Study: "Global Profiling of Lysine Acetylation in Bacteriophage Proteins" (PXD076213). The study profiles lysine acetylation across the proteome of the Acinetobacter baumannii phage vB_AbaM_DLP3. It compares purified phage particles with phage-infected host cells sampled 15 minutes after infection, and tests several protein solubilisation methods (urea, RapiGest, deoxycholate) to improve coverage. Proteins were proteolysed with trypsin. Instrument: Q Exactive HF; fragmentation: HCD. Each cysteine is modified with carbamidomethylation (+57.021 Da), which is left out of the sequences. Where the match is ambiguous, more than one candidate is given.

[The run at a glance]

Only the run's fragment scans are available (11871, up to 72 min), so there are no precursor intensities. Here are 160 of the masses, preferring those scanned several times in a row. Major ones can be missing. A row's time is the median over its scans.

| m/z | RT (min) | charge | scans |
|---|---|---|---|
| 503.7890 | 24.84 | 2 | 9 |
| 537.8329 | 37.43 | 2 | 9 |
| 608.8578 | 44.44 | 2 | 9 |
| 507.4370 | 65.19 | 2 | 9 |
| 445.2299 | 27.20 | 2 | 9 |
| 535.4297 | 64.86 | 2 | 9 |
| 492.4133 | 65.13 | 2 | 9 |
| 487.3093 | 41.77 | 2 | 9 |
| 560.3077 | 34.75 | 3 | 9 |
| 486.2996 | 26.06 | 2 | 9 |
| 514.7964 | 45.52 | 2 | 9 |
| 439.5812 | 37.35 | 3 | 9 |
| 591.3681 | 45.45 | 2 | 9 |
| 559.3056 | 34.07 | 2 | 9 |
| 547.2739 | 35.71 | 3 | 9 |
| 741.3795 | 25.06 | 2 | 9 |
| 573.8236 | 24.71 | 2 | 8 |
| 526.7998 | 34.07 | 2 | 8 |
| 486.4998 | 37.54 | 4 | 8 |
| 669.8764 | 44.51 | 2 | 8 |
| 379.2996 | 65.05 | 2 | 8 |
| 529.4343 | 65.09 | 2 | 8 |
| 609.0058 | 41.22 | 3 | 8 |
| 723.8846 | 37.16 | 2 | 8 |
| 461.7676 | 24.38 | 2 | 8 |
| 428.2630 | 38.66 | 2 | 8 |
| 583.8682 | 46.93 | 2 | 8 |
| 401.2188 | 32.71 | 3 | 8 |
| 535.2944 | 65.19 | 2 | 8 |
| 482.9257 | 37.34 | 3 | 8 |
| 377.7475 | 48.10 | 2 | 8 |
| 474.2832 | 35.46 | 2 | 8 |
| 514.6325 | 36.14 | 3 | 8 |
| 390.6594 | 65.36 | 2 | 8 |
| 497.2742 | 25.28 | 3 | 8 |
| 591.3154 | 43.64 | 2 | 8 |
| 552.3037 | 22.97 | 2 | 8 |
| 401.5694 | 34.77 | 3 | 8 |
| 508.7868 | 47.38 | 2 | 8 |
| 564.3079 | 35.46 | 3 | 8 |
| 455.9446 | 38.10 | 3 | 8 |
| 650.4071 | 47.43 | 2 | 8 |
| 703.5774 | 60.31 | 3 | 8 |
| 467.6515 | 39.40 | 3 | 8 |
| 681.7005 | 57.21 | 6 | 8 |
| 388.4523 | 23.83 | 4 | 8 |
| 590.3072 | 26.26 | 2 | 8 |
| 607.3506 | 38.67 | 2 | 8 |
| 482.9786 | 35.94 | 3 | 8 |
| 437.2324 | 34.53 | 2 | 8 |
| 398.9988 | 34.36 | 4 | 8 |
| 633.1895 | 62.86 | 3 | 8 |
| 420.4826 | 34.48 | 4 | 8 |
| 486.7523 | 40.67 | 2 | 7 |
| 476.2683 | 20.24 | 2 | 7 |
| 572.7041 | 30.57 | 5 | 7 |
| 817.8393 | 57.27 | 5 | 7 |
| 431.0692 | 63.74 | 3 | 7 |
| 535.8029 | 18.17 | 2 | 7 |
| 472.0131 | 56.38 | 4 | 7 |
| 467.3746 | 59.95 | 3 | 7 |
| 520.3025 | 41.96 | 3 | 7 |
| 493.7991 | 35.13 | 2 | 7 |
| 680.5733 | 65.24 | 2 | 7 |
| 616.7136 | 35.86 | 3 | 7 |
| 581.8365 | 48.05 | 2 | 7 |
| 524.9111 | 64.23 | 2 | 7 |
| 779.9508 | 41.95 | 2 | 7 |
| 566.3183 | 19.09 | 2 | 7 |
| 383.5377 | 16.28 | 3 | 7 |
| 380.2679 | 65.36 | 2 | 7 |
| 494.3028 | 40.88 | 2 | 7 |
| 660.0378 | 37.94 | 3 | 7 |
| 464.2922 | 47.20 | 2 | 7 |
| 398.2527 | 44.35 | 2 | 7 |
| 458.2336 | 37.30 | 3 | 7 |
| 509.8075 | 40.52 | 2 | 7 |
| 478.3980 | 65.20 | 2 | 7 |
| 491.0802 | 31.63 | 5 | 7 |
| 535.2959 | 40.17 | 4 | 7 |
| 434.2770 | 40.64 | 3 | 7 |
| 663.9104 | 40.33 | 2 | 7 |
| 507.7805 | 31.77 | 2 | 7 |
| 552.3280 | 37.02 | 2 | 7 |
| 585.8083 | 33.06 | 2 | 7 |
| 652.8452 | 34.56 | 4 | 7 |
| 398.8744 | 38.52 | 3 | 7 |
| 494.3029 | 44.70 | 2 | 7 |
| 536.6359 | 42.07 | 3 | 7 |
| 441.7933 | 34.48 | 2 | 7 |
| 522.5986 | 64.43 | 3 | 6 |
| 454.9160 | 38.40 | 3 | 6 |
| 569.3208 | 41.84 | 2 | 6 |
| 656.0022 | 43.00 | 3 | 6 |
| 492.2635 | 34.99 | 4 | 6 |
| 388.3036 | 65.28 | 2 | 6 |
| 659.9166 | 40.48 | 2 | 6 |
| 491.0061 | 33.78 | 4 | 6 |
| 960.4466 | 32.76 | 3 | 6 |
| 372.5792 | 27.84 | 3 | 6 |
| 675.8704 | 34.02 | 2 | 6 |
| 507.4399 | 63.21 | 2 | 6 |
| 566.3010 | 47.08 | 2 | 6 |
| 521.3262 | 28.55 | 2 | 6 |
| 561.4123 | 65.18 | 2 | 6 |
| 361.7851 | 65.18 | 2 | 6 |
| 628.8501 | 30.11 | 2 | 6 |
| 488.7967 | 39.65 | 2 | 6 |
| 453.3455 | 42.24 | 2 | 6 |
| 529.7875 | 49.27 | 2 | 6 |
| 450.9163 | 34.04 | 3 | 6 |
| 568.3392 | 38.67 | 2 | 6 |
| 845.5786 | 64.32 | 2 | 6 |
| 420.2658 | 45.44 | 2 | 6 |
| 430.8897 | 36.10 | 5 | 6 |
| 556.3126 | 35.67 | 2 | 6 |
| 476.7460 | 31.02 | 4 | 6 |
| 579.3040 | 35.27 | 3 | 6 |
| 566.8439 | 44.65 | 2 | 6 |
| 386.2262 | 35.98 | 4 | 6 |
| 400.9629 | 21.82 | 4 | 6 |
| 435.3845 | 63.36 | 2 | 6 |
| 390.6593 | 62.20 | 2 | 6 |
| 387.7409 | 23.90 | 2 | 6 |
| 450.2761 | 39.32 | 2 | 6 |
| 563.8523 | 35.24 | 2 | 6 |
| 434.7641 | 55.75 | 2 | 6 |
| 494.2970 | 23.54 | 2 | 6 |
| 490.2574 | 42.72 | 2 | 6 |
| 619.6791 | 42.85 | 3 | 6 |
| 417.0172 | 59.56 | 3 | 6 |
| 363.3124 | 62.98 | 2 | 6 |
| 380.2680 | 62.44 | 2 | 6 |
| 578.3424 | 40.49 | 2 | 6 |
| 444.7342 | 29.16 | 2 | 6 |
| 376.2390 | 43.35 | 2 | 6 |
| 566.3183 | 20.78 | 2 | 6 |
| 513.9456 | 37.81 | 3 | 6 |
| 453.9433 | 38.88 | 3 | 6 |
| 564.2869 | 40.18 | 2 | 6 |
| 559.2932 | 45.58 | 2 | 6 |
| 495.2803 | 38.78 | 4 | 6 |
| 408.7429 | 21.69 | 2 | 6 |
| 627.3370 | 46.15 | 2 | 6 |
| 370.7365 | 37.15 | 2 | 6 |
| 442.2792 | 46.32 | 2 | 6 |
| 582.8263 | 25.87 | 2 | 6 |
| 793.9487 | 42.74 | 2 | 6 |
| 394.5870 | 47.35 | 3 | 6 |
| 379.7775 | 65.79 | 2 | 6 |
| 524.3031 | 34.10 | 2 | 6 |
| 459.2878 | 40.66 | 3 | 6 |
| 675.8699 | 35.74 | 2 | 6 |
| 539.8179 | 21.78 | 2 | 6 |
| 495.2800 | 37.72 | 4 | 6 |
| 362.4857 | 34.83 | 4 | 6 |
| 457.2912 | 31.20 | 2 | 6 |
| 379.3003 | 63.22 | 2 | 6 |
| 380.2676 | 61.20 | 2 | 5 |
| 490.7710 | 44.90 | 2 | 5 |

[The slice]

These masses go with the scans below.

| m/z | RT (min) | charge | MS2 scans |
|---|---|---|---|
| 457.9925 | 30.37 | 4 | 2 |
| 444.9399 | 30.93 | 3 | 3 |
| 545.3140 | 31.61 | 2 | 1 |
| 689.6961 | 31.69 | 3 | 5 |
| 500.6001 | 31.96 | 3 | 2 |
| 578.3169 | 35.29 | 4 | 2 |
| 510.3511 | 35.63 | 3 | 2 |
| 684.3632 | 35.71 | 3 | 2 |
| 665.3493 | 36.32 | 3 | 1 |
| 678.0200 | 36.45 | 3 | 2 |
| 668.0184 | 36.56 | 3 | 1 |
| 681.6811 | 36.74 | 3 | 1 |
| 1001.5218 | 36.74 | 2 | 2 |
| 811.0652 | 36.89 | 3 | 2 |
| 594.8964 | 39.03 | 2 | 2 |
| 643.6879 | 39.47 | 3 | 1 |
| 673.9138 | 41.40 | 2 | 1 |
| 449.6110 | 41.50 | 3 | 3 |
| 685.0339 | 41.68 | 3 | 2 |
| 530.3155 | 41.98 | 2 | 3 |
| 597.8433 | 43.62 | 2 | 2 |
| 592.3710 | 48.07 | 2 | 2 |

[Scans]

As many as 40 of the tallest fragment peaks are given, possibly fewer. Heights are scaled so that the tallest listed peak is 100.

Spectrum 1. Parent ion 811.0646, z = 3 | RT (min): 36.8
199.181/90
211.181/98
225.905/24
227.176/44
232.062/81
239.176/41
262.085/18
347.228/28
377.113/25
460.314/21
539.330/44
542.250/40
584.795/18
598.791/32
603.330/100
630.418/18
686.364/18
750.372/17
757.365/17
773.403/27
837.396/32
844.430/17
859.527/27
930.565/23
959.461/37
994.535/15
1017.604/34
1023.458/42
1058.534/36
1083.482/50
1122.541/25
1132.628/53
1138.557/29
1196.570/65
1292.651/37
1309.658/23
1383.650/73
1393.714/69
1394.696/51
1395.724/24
Peptide call: GITNFHSPNDIIVDASM[Oxidation]PAM[Oxidation]IR
ID confidence: high
Fragment ions: 603.330: y5+; 750.372: y6+; 837.396: y7+; 1023.458: y9+; 1122.541: y10+; 757.365: b7+; 1083.482: b10+; 542.250: b10++; 1196.570: b11+; 598.791: b11++; 1309.658: b12+; 539.330: y5-CH4SO+; 686.364: y6-CH4SO+; 773.403: y7-CH4SO+; 959.461: y9-CH4SO+; 1058.534: y10-CH4SO+; 1292.651: b12-NH3+
Likely interfering peptide: IITCDSATQAVLSLK (2+), giving 227.176: b2+; 347.228: y3+; 460.314: y4+; 630.418: y6+; 859.527: y8+; 930.565: y9+; 1017.604: y10+; 1132.628: y11+

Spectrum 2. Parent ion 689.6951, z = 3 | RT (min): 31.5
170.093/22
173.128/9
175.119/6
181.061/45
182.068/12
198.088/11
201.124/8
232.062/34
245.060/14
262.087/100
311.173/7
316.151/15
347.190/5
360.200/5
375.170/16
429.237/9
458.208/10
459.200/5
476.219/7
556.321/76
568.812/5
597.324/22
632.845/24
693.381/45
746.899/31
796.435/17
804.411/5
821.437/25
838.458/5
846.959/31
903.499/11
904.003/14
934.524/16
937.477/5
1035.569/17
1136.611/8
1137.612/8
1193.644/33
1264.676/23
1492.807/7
Peptide call: NM[Oxidation]ITVDLAGTTLQHPVNAR
ID confidence: very high
Fragment ions: 175.119: y1+; 360.200: y3+; 556.321: y5+; 693.381: y6+; 347.190: y6++; 821.437: y7+; 934.524: y8+; 1035.569: y9+; 1136.611: y10+; 568.812: y10++; 1193.644: y11+; 597.324: y11++; 1264.676: y12+; 632.845: y12++; 1492.807: y14+; 746.899: y14++; 796.435: y15++; 846.959: y16++; 903.499: y17++; 262.087: b2+; 375.170: b3+; 476.219: b4+; 804.411: y7-NH3+; 198.088: b2-CH4SO+; 245.060: b2-NH3+; 311.173: b3-CH4SO+; 458.208: b4-H2O+; 173.128: internal TV-CO; 201.124: internal TV; 316.151: internal TVD; 429.237: internal ITVD; 904.003: y17++ isotope; 1137.612: y10+ isotope

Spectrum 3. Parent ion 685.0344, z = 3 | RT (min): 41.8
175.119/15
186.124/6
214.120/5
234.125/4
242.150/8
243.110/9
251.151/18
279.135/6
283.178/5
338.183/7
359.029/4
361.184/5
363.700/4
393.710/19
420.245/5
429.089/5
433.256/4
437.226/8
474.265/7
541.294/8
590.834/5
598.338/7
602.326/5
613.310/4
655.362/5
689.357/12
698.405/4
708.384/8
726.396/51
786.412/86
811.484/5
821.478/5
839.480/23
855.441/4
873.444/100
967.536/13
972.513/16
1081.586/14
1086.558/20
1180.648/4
Peptide call: LHSIFGALQNVSPSQLADR
ID confidence: very high
Fragment ions: 175.119: y1+; 361.184: y3+; 474.265: y4+; 602.326: y5+; 689.357: y6+; 786.412: y7+; 393.710: y7++; 873.444: y8+; 437.226: y8++; 972.513: y9+; 1086.558: y10+; 251.151: b2+; 338.183: b3+; 598.338: b5+; 655.362: b6+; 726.396: b7+; 363.700: b7++; 839.480: b8+; 420.245: b8++; 967.536: b9+; 1081.586: b10+; 541.294: b10++; 1180.648: b11+; 590.834: b11++; 855.441: y8-H2O+; 433.256: b4-H2O+; 708.384: b7-H2O+; 698.405: a7+; 811.484: a8+; 186.124: internal NV-CO; 214.120: internal NV; 242.150: internal LQ; 243.110: internal QN

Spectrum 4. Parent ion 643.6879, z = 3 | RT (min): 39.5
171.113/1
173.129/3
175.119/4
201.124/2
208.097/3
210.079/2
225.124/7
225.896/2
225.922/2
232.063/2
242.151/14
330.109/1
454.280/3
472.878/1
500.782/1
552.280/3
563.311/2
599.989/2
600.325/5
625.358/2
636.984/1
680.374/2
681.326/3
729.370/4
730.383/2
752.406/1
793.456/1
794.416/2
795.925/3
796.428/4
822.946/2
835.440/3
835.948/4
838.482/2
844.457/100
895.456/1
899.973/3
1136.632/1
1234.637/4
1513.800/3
Peptide call: LQPSLRPEITLETFER
ID confidence: very high
Fragment ions: 175.119: y1+; 552.280: y4+; 681.326: y5+; 794.416: y6+; 895.456: y7+; 1234.637: y10+; 795.925: y13++; 844.457: y14++; 563.311: y14+++; 242.151: b2+; 835.948: y14-NH3++; 899.973: y15-NH3++; 225.124: b2-NH3+; 173.129: internal SL-CO; 201.124: internal SL; 454.280: internal PSLR; 680.374: internal PSLRPE; 796.428: y13++ isotope

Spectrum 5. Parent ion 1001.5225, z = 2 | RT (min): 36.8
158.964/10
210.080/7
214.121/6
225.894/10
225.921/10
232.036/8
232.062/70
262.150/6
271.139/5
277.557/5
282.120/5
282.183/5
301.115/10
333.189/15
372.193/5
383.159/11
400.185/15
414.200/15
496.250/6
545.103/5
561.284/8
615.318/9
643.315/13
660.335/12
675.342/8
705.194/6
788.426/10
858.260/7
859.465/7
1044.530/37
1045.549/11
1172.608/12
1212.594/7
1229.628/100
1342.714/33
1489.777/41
Peptide call: VNGEIFIGQGQALNEVASR
ID confidence: very high
Fragment ions: 262.150: y2+; 333.189: y3+; 675.342: y6+; 788.426: y7+; 859.465: y8+; 1044.530: y10+; 1172.608: y11+; 1229.628: y12+; 615.318: y12++; 1342.714: y13+; 1489.777: y14+; 214.121: b2+; 271.139: b3+; 400.185: b4+; 660.335: b6+; 1212.594: y12-NH3+; 383.159: b4-NH3+; 643.315: b6-NH3+; 301.115: internal NGE; 414.200: internal NGEI

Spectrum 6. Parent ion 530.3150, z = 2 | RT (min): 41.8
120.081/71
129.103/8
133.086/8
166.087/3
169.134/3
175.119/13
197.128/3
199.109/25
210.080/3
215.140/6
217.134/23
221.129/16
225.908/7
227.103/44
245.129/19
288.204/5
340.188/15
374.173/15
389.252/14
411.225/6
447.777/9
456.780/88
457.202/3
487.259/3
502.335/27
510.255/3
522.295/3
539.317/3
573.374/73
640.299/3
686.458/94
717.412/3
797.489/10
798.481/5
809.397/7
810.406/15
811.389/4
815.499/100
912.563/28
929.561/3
Peptide call: FPELALTLR
ID confidence: very high
Fragment ions: 175.119: y1+; 288.204: y2+; 389.252: y3+; 502.335: y4+; 573.374: y5+; 686.458: y6+; 815.499: y7+; 912.563: y8+; 456.780: y8++; 245.129: b2+; 374.173: b3+; 487.259: b4+; 797.489: y7-H2O+; 798.481: y7-NH3+; 447.777: y8-H2O++; 217.134: a2+; 197.128: internal LT-H2O; 199.109: internal PE-CO; 215.140: internal LT; 227.103: internal PE; 340.188: internal PEL; 411.225: internal PELA; 120.081: F immonium

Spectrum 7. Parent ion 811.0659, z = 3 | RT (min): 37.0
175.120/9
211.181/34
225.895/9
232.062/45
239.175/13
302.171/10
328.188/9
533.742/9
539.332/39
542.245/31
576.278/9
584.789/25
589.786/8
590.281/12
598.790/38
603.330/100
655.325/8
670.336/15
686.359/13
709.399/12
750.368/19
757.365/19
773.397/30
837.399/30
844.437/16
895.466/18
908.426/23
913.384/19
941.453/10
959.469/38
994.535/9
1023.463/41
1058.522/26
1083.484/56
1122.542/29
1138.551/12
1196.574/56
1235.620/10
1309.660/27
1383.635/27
The same precursor as scan 1 and at about the same time. Shared peaks include that scan's b11+, b11++, b12+, y5+, y6+, y7+, y9+ and y10+.
Peptide call: GITNFHSPNDIIVDASM[Oxidation]PAM[Oxidation]IR
ID confidence: very high
Fragment ions: 175.120: y1+; 603.330: y5+; 302.171: y5++; 750.368: y6+; 837.399: y7+; 908.426: y8+; 1023.463: y9+; 1122.542: y10+; 1235.620: y11+; 670.336: b6+; 757.365: b7+; 1083.484: b10+; 542.245: b10++; 1196.574: b11+; 598.790: b11++; 1309.660: b12+; 655.325: b12++; 539.332: y5-CH4SO+; 773.397: y7-CH4SO+; 844.437: y8-CH4SO+; 959.469: y9-CH4SO+; 941.453: y17-NH3++; 533.742: b10-NH3++; 589.786: b11-H2O++; 590.281: b11-NH3++; 328.188: internal IVD

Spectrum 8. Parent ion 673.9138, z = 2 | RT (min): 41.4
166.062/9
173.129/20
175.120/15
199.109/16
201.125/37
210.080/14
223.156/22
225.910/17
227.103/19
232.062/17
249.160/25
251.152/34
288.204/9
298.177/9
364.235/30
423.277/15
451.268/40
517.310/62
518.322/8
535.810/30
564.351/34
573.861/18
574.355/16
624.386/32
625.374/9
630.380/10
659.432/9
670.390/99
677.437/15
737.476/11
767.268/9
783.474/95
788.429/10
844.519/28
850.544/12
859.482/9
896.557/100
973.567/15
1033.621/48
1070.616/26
Peptide call: EGGAVKKLYLLR
ID confidence: high
Fragment ions: 175.120: y1+; 288.204: y2+; 564.351: y4+; 677.437: y5+; 670.390: b7+; 783.474: b8+

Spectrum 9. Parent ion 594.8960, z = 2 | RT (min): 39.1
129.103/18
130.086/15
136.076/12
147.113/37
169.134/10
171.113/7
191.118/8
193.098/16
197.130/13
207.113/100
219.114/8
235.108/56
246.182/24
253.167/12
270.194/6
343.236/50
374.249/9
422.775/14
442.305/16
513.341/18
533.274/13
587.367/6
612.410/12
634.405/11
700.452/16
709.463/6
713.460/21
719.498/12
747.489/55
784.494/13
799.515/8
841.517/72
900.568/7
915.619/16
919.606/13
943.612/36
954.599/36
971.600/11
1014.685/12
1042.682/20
Peptide call: IRPLPGLPVVK
ID confidence: very high
Fragment ions: 147.113: y1+; 246.182: y2+; 442.305: y4+; 612.410: y6+; 709.463: y7+; 919.606: y9+; 270.194: b2+; 634.405: b6+; 747.489: b7+; 374.249: b7++; 422.775: b8++; 943.612: b9+; 1042.682: b10+; 129.103: y1-H2O+; 130.086: y1-NH3+; 253.167: b2-NH3+; 719.498: a7+; 915.619: a9+; 1014.685: a10+

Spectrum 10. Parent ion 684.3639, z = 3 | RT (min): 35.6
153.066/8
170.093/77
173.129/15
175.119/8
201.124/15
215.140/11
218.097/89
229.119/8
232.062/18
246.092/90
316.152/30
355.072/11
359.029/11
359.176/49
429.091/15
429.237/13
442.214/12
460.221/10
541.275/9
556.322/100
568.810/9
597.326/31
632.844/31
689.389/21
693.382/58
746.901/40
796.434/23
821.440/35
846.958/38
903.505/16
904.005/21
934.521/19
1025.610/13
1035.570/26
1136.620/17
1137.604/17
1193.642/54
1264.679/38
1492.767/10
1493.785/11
Relative to scan 2, the neutral mass is about 15.99 Da lighter. Shared peaks include that scan's y11+, y11++, y12+, y12++, y14++, y15++, y16++ and y17++. Moved by the same mass: that scan's b2+ to 246.092, b3+ to 359.176, b4+ to 460.221.
Peptide call: NMITVDLAGTTLQHPVNAR
ID confidence: very high
Fragment ions: 175.119: y1+; 556.322: y5+; 693.382: y6+; 821.440: y7+; 934.521: y8+; 1035.570: y9+; 1136.620: y10+; 568.810: y10++; 1193.642: y11+; 597.326: y11++; 1264.679: y12+; 632.844: y12++; 689.389: y13++; 746.901: y14++; 796.434: y15++; 846.958: y16++; 903.505: y17++; 246.092: b2+; 359.176: b3+; 460.221: b4+; 442.214: b4-H2O+; 218.097: a2+; 173.129: internal TV-CO; 201.124: internal TV; 215.140: internal IT; 229.119: internal DL; 316.152: internal TVD; 429.237: internal ITVD; 904.005: y17++ isotope

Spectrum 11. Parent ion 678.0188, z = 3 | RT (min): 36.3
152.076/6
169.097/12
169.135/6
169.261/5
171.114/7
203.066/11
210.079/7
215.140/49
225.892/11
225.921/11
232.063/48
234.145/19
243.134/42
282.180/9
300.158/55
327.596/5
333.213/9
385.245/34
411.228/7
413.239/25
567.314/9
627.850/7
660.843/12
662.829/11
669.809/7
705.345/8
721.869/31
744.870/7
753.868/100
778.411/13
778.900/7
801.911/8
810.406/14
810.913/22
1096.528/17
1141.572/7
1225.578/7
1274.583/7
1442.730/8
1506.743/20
Peptide call: IEGIIPALESSHAM[Oxidation]AYVSK
ID confidence: very high
Fragment ions: 234.145: y2+; 333.213: y3+; 567.314: y5+; 1096.528: y10+; 669.809: y12++; 705.345: y13++; 1506.743: y14+; 753.868: y14++; 810.406: y15++; 243.134: b2+; 300.158: b3+; 413.239: b4+; 1442.730: y14-CH4SO+; 721.869: y14-CH4SO++; 744.870: y14-H2O++; 778.411: y15-CH4SO++; 801.911: y15-NH3++; 215.140: a2+; 385.245: a4+; 169.097: internal PA; 171.114: internal GI; 282.180: internal IPA; 810.913: y15++ isotope

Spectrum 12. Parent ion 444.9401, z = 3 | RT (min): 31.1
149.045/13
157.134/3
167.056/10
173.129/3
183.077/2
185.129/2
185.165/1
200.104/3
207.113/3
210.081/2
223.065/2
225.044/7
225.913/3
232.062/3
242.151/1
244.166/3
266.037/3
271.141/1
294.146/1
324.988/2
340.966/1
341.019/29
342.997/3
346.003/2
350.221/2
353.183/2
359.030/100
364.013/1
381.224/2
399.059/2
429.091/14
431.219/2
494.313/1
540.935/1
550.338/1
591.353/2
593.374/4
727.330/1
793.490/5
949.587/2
Peptide call: AQALGVSLVIHPK
ID confidence: high
Fragment ions: 244.166: y2+; 381.224: y3+; 494.313: y4+; 593.374: y5+; 793.490: y7+; 949.587: y9+; 200.104: b2+; 271.141: b3+; 183.077: b2-NH3+

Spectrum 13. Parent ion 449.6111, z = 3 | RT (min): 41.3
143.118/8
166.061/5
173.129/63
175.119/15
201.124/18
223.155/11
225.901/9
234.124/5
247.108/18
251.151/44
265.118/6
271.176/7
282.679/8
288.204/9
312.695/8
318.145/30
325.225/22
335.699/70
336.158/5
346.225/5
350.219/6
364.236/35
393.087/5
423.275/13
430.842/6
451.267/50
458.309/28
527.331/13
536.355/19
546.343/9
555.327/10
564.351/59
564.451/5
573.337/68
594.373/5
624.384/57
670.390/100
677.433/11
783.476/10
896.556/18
The same neutral mass as scan 8, at another charge and at about the same time. The peaks in common include that scan's b7+, b8+, y1+, y2+, y4+ and y5+.
Peptide call: EGGAVKKLYLLR
ID confidence: high
Fragment ions: 175.119: y1+; 288.204: y2+; 564.351: y4+; 282.679: y4++; 677.433: y5+; 670.390: b7+; 335.699: b7++; 783.476: b8+; 271.176: y2-NH3+; 546.343: y4-H2O+

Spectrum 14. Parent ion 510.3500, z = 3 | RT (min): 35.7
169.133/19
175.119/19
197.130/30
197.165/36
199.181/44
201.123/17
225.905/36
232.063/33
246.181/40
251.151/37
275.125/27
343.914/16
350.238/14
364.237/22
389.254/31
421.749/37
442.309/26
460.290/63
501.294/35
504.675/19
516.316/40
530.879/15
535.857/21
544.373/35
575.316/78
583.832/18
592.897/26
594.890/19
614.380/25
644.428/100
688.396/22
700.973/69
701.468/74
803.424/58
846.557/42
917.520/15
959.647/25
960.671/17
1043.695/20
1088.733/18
Against scan 9, the neutral mass is about 340.25 Da heavier. The peaks in common include that scan's y2+ and y4+. Shifted by that mass, divided by the ion's charge: that scan's b7++ to 544.373 (b10++ here), b8++ to 592.897 (b11++ here).
Peptide call: KIVIRPLPGLPVVK
ID confidence: high
Fragment ions: 246.181: y2+; 442.309: y4+; 594.890: y11++; 644.428: y12++; 700.973: y13++; 544.373: b10++; 592.897: b11++; 535.857: b10-NH3++; 504.675: parent-NH3+++

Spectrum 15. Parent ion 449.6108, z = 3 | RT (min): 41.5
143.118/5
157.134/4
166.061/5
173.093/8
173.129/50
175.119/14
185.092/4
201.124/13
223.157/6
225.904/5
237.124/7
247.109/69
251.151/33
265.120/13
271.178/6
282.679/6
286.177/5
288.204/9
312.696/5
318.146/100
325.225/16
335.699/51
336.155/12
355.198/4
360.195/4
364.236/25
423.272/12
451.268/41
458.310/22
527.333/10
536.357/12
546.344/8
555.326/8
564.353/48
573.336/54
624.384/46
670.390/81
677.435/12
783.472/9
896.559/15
The same precursor as scan 13 and at about the same time. Recurring here: that scan's b7+, b7++, b8+, y1+, y2+, y4+, y4++ and y5+.
Peptide call: EGGAVKKLYLLR
ID confidence: high
Other candidates: EGGAVKKLLYLR (very low)
Fragment ions for the leading candidate: 175.119: y1+; 288.204: y2+; 564.353: y4+; 282.679: y4++; 677.435: y5+; 670.390: b7+; 335.699: b7++; 783.472: b8+; 271.178: y2-NH3+; 546.344: y4-H2O+

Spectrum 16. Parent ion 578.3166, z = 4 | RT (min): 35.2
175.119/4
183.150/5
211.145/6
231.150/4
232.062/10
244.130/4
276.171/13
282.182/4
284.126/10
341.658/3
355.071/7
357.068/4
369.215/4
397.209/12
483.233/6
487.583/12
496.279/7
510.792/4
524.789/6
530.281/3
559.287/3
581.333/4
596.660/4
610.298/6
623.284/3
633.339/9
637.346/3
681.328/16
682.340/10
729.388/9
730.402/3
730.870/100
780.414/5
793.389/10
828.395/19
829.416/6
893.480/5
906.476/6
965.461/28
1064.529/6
Peptide call: AATPLAPLHNPAHLIGIEATM[Oxidation]R
ID confidence: high
Fragment ions: 175.119: y1+; 623.284: y5+; 793.389: y7+; 906.476: y8+; 893.480: y16++; 244.130: b3+; 559.287: y5-CH4SO+; 729.388: y7-CH4SO+; 637.346: b13-H2O++

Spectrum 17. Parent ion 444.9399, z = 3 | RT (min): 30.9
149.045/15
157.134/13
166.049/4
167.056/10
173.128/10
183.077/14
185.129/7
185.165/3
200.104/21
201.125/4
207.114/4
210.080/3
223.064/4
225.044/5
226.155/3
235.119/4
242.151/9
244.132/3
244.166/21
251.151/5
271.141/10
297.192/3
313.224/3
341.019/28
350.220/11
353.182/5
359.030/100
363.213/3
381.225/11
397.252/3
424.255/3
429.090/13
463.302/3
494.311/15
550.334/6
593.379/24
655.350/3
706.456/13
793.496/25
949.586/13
The same precursor as scan 12 and at about the same time. The peaks in common include that scan's b2+, b3+, y2+, y3+, y4+, y5+, y7+ and y9+.
Peptide call: AQALGVSLVIHPK
ID confidence: very high
Fragment ions: 244.166: y2+; 381.225: y3+; 494.311: y4+; 593.379: y5+; 297.192: y5++; 793.496: y7+; 397.252: y7++; 949.586: y9+; 200.104: b2+; 271.141: b3+; 226.155: y2-H2O+; 363.213: y3-H2O+; 183.077: b2-NH3+; 242.151: internal ALG; 244.132: internal GVS; 350.220: internal VIH; 463.302: internal LVIH

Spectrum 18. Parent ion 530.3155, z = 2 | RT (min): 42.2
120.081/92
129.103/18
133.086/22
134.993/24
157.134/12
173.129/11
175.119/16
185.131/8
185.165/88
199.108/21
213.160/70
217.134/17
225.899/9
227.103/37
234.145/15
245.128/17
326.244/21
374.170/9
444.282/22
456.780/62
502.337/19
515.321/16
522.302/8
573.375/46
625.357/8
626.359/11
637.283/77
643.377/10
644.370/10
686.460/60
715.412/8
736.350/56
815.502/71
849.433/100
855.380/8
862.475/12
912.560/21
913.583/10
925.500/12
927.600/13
The same precursor as scan 6 and at about the same time. Shared peaks include scan 6's b3+, y1+, y4+, y5+, y6+, y7+, y8+ and y8++.
Peptide call: FPELALTLR
ID confidence: very high
Fragment ions: 175.119: y1+; 502.337: y4+; 573.375: y5+; 686.460: y6+; 815.502: y7+; 912.560: y8+; 456.780: y8++; 245.128: b2+; 374.170: b3+; 217.134: a2+; 625.357: internal PELALT; 120.081: F immonium

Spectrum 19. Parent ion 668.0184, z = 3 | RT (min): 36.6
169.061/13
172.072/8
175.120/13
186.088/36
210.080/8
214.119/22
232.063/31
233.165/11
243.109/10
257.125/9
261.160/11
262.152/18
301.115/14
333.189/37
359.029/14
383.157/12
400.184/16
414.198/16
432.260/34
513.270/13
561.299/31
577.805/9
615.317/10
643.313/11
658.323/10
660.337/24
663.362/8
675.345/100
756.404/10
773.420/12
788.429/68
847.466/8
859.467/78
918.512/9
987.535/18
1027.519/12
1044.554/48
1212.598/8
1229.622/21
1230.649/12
The same neutral mass as scan 5, in a different charge state and at about the same time. The peaks in common include scan 5's y2+, y3+, y6+, y7+, y8+, y10+, y12+ and y12++.
Peptide call: VNGEIFIGQGQALNEVASR
ID confidence: very high
Fragment ions: 175.120: y1+; 262.152: y2+; 333.189: y3+; 432.260: y4+; 561.299: y5+; 675.345: y6+; 788.429: y7+; 859.467: y8+; 987.535: y9+; 1044.554: y10+; 1229.622: y12+; 615.317: y12++; 214.119: b2+; 400.184: b4+; 513.270: b5+; 660.337: b6+; 773.420: b7+; 658.323: y6-NH3+; 1027.519: y10-NH3+; 577.805: y11-H2O++; 1212.598: y12-NH3+; 383.157: b4-NH3+; 643.313: b6-NH3+; 172.072: internal NG; 186.088: internal GQ; 233.165: internal IF-CO; 243.109: internal GQG; 257.125: internal GQA; 261.160: internal IF; 301.115: internal NGE; 414.198: internal NGEI

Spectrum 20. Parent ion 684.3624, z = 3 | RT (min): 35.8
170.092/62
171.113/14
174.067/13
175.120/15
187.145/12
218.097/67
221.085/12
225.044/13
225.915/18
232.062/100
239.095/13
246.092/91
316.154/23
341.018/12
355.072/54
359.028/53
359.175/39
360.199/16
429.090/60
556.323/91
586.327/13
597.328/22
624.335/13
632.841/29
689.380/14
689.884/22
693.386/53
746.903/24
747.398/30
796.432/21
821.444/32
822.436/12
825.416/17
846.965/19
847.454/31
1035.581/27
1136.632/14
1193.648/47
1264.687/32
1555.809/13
Same precursor as scan 10 and at about the same time. Recurring here: that scan's y11+, y11++, y12+, y12++, y13++, y14++, y15++ and y16++.
Peptide call: NMITVDLAGTTLQHPVNAR
ID confidence: very high
Fragment ions: 175.120: y1+; 360.199: y3+; 556.323: y5+; 693.386: y6+; 821.444: y7+; 1035.581: y9+; 1136.632: y10+; 1193.648: y11+; 597.328: y11++; 1264.687: y12+; 632.841: y12++; 689.380: y13++; 746.903: y14++; 796.432: y15++; 846.965: y16++; 246.092: b2+; 359.175: b3+; 624.335: y12-NH3++; 218.097: a2+; 316.154: internal TVD; 689.884: y13++ isotope

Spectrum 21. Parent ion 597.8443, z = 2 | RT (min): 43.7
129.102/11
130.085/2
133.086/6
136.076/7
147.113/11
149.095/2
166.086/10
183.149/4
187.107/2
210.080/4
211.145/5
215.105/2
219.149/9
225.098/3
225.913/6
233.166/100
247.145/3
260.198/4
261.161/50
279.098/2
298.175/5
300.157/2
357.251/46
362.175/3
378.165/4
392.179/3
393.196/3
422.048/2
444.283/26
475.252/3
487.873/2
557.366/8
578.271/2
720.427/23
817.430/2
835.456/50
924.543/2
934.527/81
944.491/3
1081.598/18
Peptide call: LFVDYLSPLK
ID confidence: very high
Fragment ions: 147.113: y1+; 260.198: y2+; 357.251: y3+; 444.283: y4+; 557.366: y5+; 720.427: y6+; 835.456: y7+; 934.527: y8+; 1081.598: y9+; 261.161: b2+; 475.252: b4+; 129.102: y1-H2O+; 130.085: y1-NH3+; 233.166: a2+; 183.149: internal PL-CO; 187.107: internal VD-CO; 211.145: internal PL; 215.105: internal VD; 219.149: internal FV-CO; 247.145: internal FV; 279.098: internal DY; 298.175: internal LSP; 362.175: internal FVD; 378.165: internal VDY; 136.076: Y immonium

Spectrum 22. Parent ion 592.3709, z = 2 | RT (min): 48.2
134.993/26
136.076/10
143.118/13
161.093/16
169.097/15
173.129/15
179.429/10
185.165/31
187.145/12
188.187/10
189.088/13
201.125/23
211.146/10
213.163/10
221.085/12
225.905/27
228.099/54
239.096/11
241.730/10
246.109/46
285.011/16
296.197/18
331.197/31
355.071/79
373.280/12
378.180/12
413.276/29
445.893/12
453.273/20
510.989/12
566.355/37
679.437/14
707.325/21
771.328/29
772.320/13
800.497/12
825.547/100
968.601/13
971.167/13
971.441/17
Peptide call: TSGLPLIEILK
ID confidence: high
Fragment ions: 373.280: y3+; 825.547: y7+; 413.276: y7++; 189.088: b2+; 246.109: b3+; 228.099: b3-H2O+; 161.093: a2+; 453.273: internal PLIE; 566.355: internal PLIEI; 679.437: internal PLIEIL

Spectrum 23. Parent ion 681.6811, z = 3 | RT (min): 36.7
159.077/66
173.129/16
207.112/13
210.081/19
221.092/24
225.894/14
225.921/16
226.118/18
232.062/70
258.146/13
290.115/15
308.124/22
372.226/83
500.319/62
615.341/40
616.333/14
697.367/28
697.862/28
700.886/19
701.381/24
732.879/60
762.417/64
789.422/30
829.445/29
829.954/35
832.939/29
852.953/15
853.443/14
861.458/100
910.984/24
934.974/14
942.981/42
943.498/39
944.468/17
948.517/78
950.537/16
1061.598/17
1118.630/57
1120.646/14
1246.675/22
Peptide call: SAYGSLAM[Oxidation]QGLSVFDKPQK
ID confidence: very high
Fragment ions: 372.226: y3+; 500.319: y4+; 615.341: y5+; 762.417: y6+; 948.517: y8+; 1061.598: y9+; 1118.630: y10+; 1246.675: y11+; 697.367: y12++; 732.879: y13++; 789.422: y14++; 832.939: y15++; 861.458: y16++; 942.981: y17++; 159.077: b2+; 258.146: y2-NH3+; 700.886: y13-CH4SO++; 829.445: y16-CH4SO++; 910.984: y17-CH4SO++; 221.092: internal YG; 226.118: internal PQ; 290.115: internal YGS-H2O; 308.124: internal YGS; 697.862: y12++ isotope; 701.381: y13-CH4SO++ isotope; 829.954: y16-CH4SO++ isotope

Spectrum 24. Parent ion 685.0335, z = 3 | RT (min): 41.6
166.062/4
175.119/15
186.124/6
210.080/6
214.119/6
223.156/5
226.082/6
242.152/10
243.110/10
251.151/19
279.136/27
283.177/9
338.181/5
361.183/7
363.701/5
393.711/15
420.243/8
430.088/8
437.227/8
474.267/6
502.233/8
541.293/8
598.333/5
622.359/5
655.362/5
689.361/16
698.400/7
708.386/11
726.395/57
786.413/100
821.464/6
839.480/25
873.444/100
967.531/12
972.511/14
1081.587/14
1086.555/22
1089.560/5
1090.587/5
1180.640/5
The same precursor as scan 3 and at about the same time. The peaks in common include that scan's y4+, y6+, y7+, y7++, y8+, y8++, y9+ and y10+.
Peptide call: LHSIFGALQNVSPSQLADR
ID confidence: very high
Fragment ions: 175.119: y1+; 361.183: y3+; 474.267: y4+; 689.361: y6+; 786.413: y7+; 393.711: y7++; 873.444: y8+; 437.227: y8++; 972.511: y9+; 1086.555: y10+; 251.151: b2+; 338.181: b3+; 598.333: b5+; 655.362: b6+; 726.395: b7+; 363.701: b7++; 839.480: b8+; 420.243: b8++; 967.531: b9+; 1081.587: b10+; 541.293: b10++; 1180.640: b11+; 708.386: b7-H2O+; 821.464: b8-H2O+; 223.156: a2+; 698.400: a7+; 186.124: internal NV-CO; 214.119: internal NV; 242.152: internal LQ; 243.110: internal QN

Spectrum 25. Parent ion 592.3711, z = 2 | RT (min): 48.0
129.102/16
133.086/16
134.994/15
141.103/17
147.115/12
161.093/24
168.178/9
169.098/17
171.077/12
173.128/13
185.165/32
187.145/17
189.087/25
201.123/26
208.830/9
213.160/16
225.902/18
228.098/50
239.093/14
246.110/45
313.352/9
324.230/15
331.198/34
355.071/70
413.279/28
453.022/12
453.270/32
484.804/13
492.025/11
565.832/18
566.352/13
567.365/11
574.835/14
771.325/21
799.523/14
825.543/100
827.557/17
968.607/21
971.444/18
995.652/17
Same precursor as scan 22 and at about the same time. Recurring here: scan 22's b2+, b3+, y7+ and y7++.
Peptide call: TSGLPLIEILK
ID confidence: high
Fragment ions: 147.115: y1+; 825.543: y7+; 413.279: y7++; 995.652: y9+; 189.087: b2+; 246.110: b3+; 129.102: y1-H2O+; 171.077: b2-H2O+; 228.098: b3-H2O+; 161.093: a2+; 324.230: internal LPL; 453.270: internal PLIE

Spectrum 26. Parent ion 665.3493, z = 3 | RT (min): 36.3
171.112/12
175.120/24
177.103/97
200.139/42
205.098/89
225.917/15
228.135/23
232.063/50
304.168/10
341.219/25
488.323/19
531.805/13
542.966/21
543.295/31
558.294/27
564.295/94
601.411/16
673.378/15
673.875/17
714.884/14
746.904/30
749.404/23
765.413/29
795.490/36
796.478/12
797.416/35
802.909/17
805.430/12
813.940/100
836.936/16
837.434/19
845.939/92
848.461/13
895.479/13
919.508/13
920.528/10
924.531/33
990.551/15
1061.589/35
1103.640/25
Peptide call: GFVPTM[Oxidation]GNLHEGHLTLVR
ID confidence: very high
Fragment ions: 175.120: y1+; 488.323: y4+; 601.411: y5+; 795.490: y7+; 924.531: y8+; 1061.589: y9+; 673.378: y12++; 797.416: y14++; 845.939: y15++; 564.295: y15+++; 895.479: y16++; 205.098: b2+; 304.168: b3+; 765.413: y14-CH4SO++; 813.940: y15-CH4SO++; 836.936: y15-H2O++; 837.434: y15-NH3++; 177.103: a2+; 200.139: internal NL-CO; 228.135: internal NL; 673.875: y12++ isotope

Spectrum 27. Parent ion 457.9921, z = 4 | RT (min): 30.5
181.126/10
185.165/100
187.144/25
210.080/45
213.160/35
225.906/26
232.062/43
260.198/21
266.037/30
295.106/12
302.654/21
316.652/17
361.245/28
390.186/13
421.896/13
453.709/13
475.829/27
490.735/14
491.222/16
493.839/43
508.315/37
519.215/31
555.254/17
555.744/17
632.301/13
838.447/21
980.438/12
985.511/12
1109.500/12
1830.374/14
Peptide call: LVPM[Oxidation]HHIFGSGEFTIK
ID confidence: high
Fragment ions: 260.198: y2+; 361.245: y3+; 181.126: y3++; 508.315: y4+; 985.511: y9+; 213.160: b2+; 185.165: a2+; 519.215: internal PM[Oxidation]HH; 632.301: internal PM[Oxidation]HHI

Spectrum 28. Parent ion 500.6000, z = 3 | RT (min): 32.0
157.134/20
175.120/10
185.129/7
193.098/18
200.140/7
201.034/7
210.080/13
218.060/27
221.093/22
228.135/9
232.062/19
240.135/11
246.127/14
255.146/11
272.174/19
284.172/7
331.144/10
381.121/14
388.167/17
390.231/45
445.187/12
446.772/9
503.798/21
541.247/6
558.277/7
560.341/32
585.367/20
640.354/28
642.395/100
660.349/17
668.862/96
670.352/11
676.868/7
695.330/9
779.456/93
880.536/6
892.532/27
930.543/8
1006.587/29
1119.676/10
Peptide call: YGCLNIHGSLLPR
ID confidence: very high
Fragment ions: 175.120: y1+; 272.174: y2+; 585.367: y5+; 642.395: y6+; 779.456: y7+; 390.231: y7++; 892.532: y8+; 446.772: y8++; 1006.587: y9+; 503.798: y9++; 1119.676: y10+; 560.341: y10++; 640.354: y11++; 668.862: y12++; 221.093: b2+; 381.121: b3+; 558.277: b10++; 255.146: y2-NH3+; 660.349: y12-NH3++; 193.098: a2+; 200.140: internal LN-CO; 218.060: internal GC; 228.135: internal LN; 331.144: internal GCL; 388.167: internal CLN; 445.187: internal GCLN

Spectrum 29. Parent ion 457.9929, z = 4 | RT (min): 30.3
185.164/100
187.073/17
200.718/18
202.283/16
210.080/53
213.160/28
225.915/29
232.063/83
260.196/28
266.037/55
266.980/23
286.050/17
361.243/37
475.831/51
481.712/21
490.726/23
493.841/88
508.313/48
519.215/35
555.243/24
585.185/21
Same precursor as scan 27 and at about the same time. Recurring here: scan 27's b2+, y2+, y3+ and y4+.
Peptide call: LVPM[Oxidation]HHIFGSGEFTIK
ID confidence: high
Fragment ions: 260.196: y2+; 361.243: y3+; 508.313: y4+; 213.160: b2+; 185.164: a2+; 519.215: internal PM[Oxidation]HH

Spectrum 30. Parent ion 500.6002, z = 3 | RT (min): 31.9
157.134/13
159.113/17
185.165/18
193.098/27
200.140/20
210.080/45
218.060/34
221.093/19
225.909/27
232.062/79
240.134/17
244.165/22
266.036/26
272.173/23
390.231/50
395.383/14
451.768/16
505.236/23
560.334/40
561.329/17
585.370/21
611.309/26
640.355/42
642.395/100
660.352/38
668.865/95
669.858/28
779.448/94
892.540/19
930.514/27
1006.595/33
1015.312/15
Same precursor as scan 28 and at about the same time. The peaks in common include scan 28's y6+, y7+, y7++, y8+, y9+, y10++, y11++ and y12++.
Peptide call: YGCLNIHGSLLPR
ID confidence: very high
Fragment ions: 272.173: y2+; 585.370: y5+; 642.395: y6+; 779.448: y7+; 390.231: y7++; 892.540: y8+; 1006.595: y9+; 560.334: y10++; 640.355: y11++; 668.865: y12++; 221.093: b2+; 660.352: y12-NH3++; 193.098: a2+; 218.060: internal GC

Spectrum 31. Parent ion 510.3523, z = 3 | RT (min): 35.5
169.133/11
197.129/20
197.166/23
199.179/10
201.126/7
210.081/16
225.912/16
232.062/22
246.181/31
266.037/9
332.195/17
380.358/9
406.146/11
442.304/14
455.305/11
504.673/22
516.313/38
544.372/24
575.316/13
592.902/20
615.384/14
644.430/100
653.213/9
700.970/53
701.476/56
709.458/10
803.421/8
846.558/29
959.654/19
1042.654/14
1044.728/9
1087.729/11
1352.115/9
The same precursor as scan 14 and at about the same time. Shared peaks include scan 14's b10++, b11++, y2+, y4+, y12++ and y13++.
Peptide call: KIVIRPLPGLPVVK
ID confidence: moderate
Fragment ions: 246.181: y2+; 442.304: y4+; 709.458: y7+; 644.430: y12++; 700.970: y13++; 1087.729: b10+; 544.372: b10++; 592.902: b11++; 504.673: parent-NH3+++; 169.133: internal PV-CO; 197.129: internal PV; 701.476: y13++ isotope

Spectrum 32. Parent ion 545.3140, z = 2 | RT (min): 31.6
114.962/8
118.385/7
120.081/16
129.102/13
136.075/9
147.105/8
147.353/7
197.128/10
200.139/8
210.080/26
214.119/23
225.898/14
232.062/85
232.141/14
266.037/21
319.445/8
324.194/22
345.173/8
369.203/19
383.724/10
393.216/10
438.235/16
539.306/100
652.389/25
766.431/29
Peptide call: [Gln->pyro-Glu]-QLVNIGLHGR
ID confidence: very high
Fragment ions: 232.141: y2+; 369.203: y3+; 539.306: y5+; 652.389: y6+; 766.431: y7+; 383.724: y7++; 324.194: b3+; 438.235: b4+; 197.128: a2+; 214.119: internal VN

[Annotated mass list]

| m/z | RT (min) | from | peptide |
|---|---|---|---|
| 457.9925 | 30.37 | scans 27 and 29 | LVPM[Oxidation]HHIFGSGEFTIK |
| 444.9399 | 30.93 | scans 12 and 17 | AQALGVSLVIHPK |
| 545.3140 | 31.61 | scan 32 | [Gln->pyro-Glu]-QLVNIGLHGR |
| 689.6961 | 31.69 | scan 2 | NM[Oxidation]ITVDLAGTTLQHPVNAR |
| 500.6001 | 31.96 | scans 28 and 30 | YGCLNIHGSLLPR |
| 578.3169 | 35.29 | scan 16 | AATPLAPLHNPAHLIGIEATM[Oxidation]R |
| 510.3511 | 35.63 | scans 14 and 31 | KIVIRPLPGLPVVK |
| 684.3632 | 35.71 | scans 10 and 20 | NMITVDLAGTTLQHPVNAR |
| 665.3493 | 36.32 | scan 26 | GFVPTM[Oxidation]GNLHEGHLTLVR |
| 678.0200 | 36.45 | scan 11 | IEGIIPALESSHAM[Oxidation]AYVSK |
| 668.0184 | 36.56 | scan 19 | VNGEIFIGQGQALNEVASR |
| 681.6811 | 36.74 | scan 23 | SAYGSLAM[Oxidation]QGLSVFDKPQK |
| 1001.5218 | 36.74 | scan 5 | VNGEIFIGQGQALNEVASR |
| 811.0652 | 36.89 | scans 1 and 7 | GITNFHSPNDIIVDASM[Oxidation]PAM[Oxidation]IR |
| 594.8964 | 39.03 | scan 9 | IRPLPGLPVVK |
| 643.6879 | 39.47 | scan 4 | LQPSLRPEITLETFER |
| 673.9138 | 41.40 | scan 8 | EGGAVKKLYLLR |
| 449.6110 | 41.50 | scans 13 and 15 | EGGAVKKLYLLR |
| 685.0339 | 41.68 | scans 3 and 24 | LHSIFGALQNVSPSQLADR |
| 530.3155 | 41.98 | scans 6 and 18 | FPELALTLR |
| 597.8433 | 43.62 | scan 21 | LFVDYLSPLK |
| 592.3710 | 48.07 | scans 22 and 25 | TSGLPLIEILK |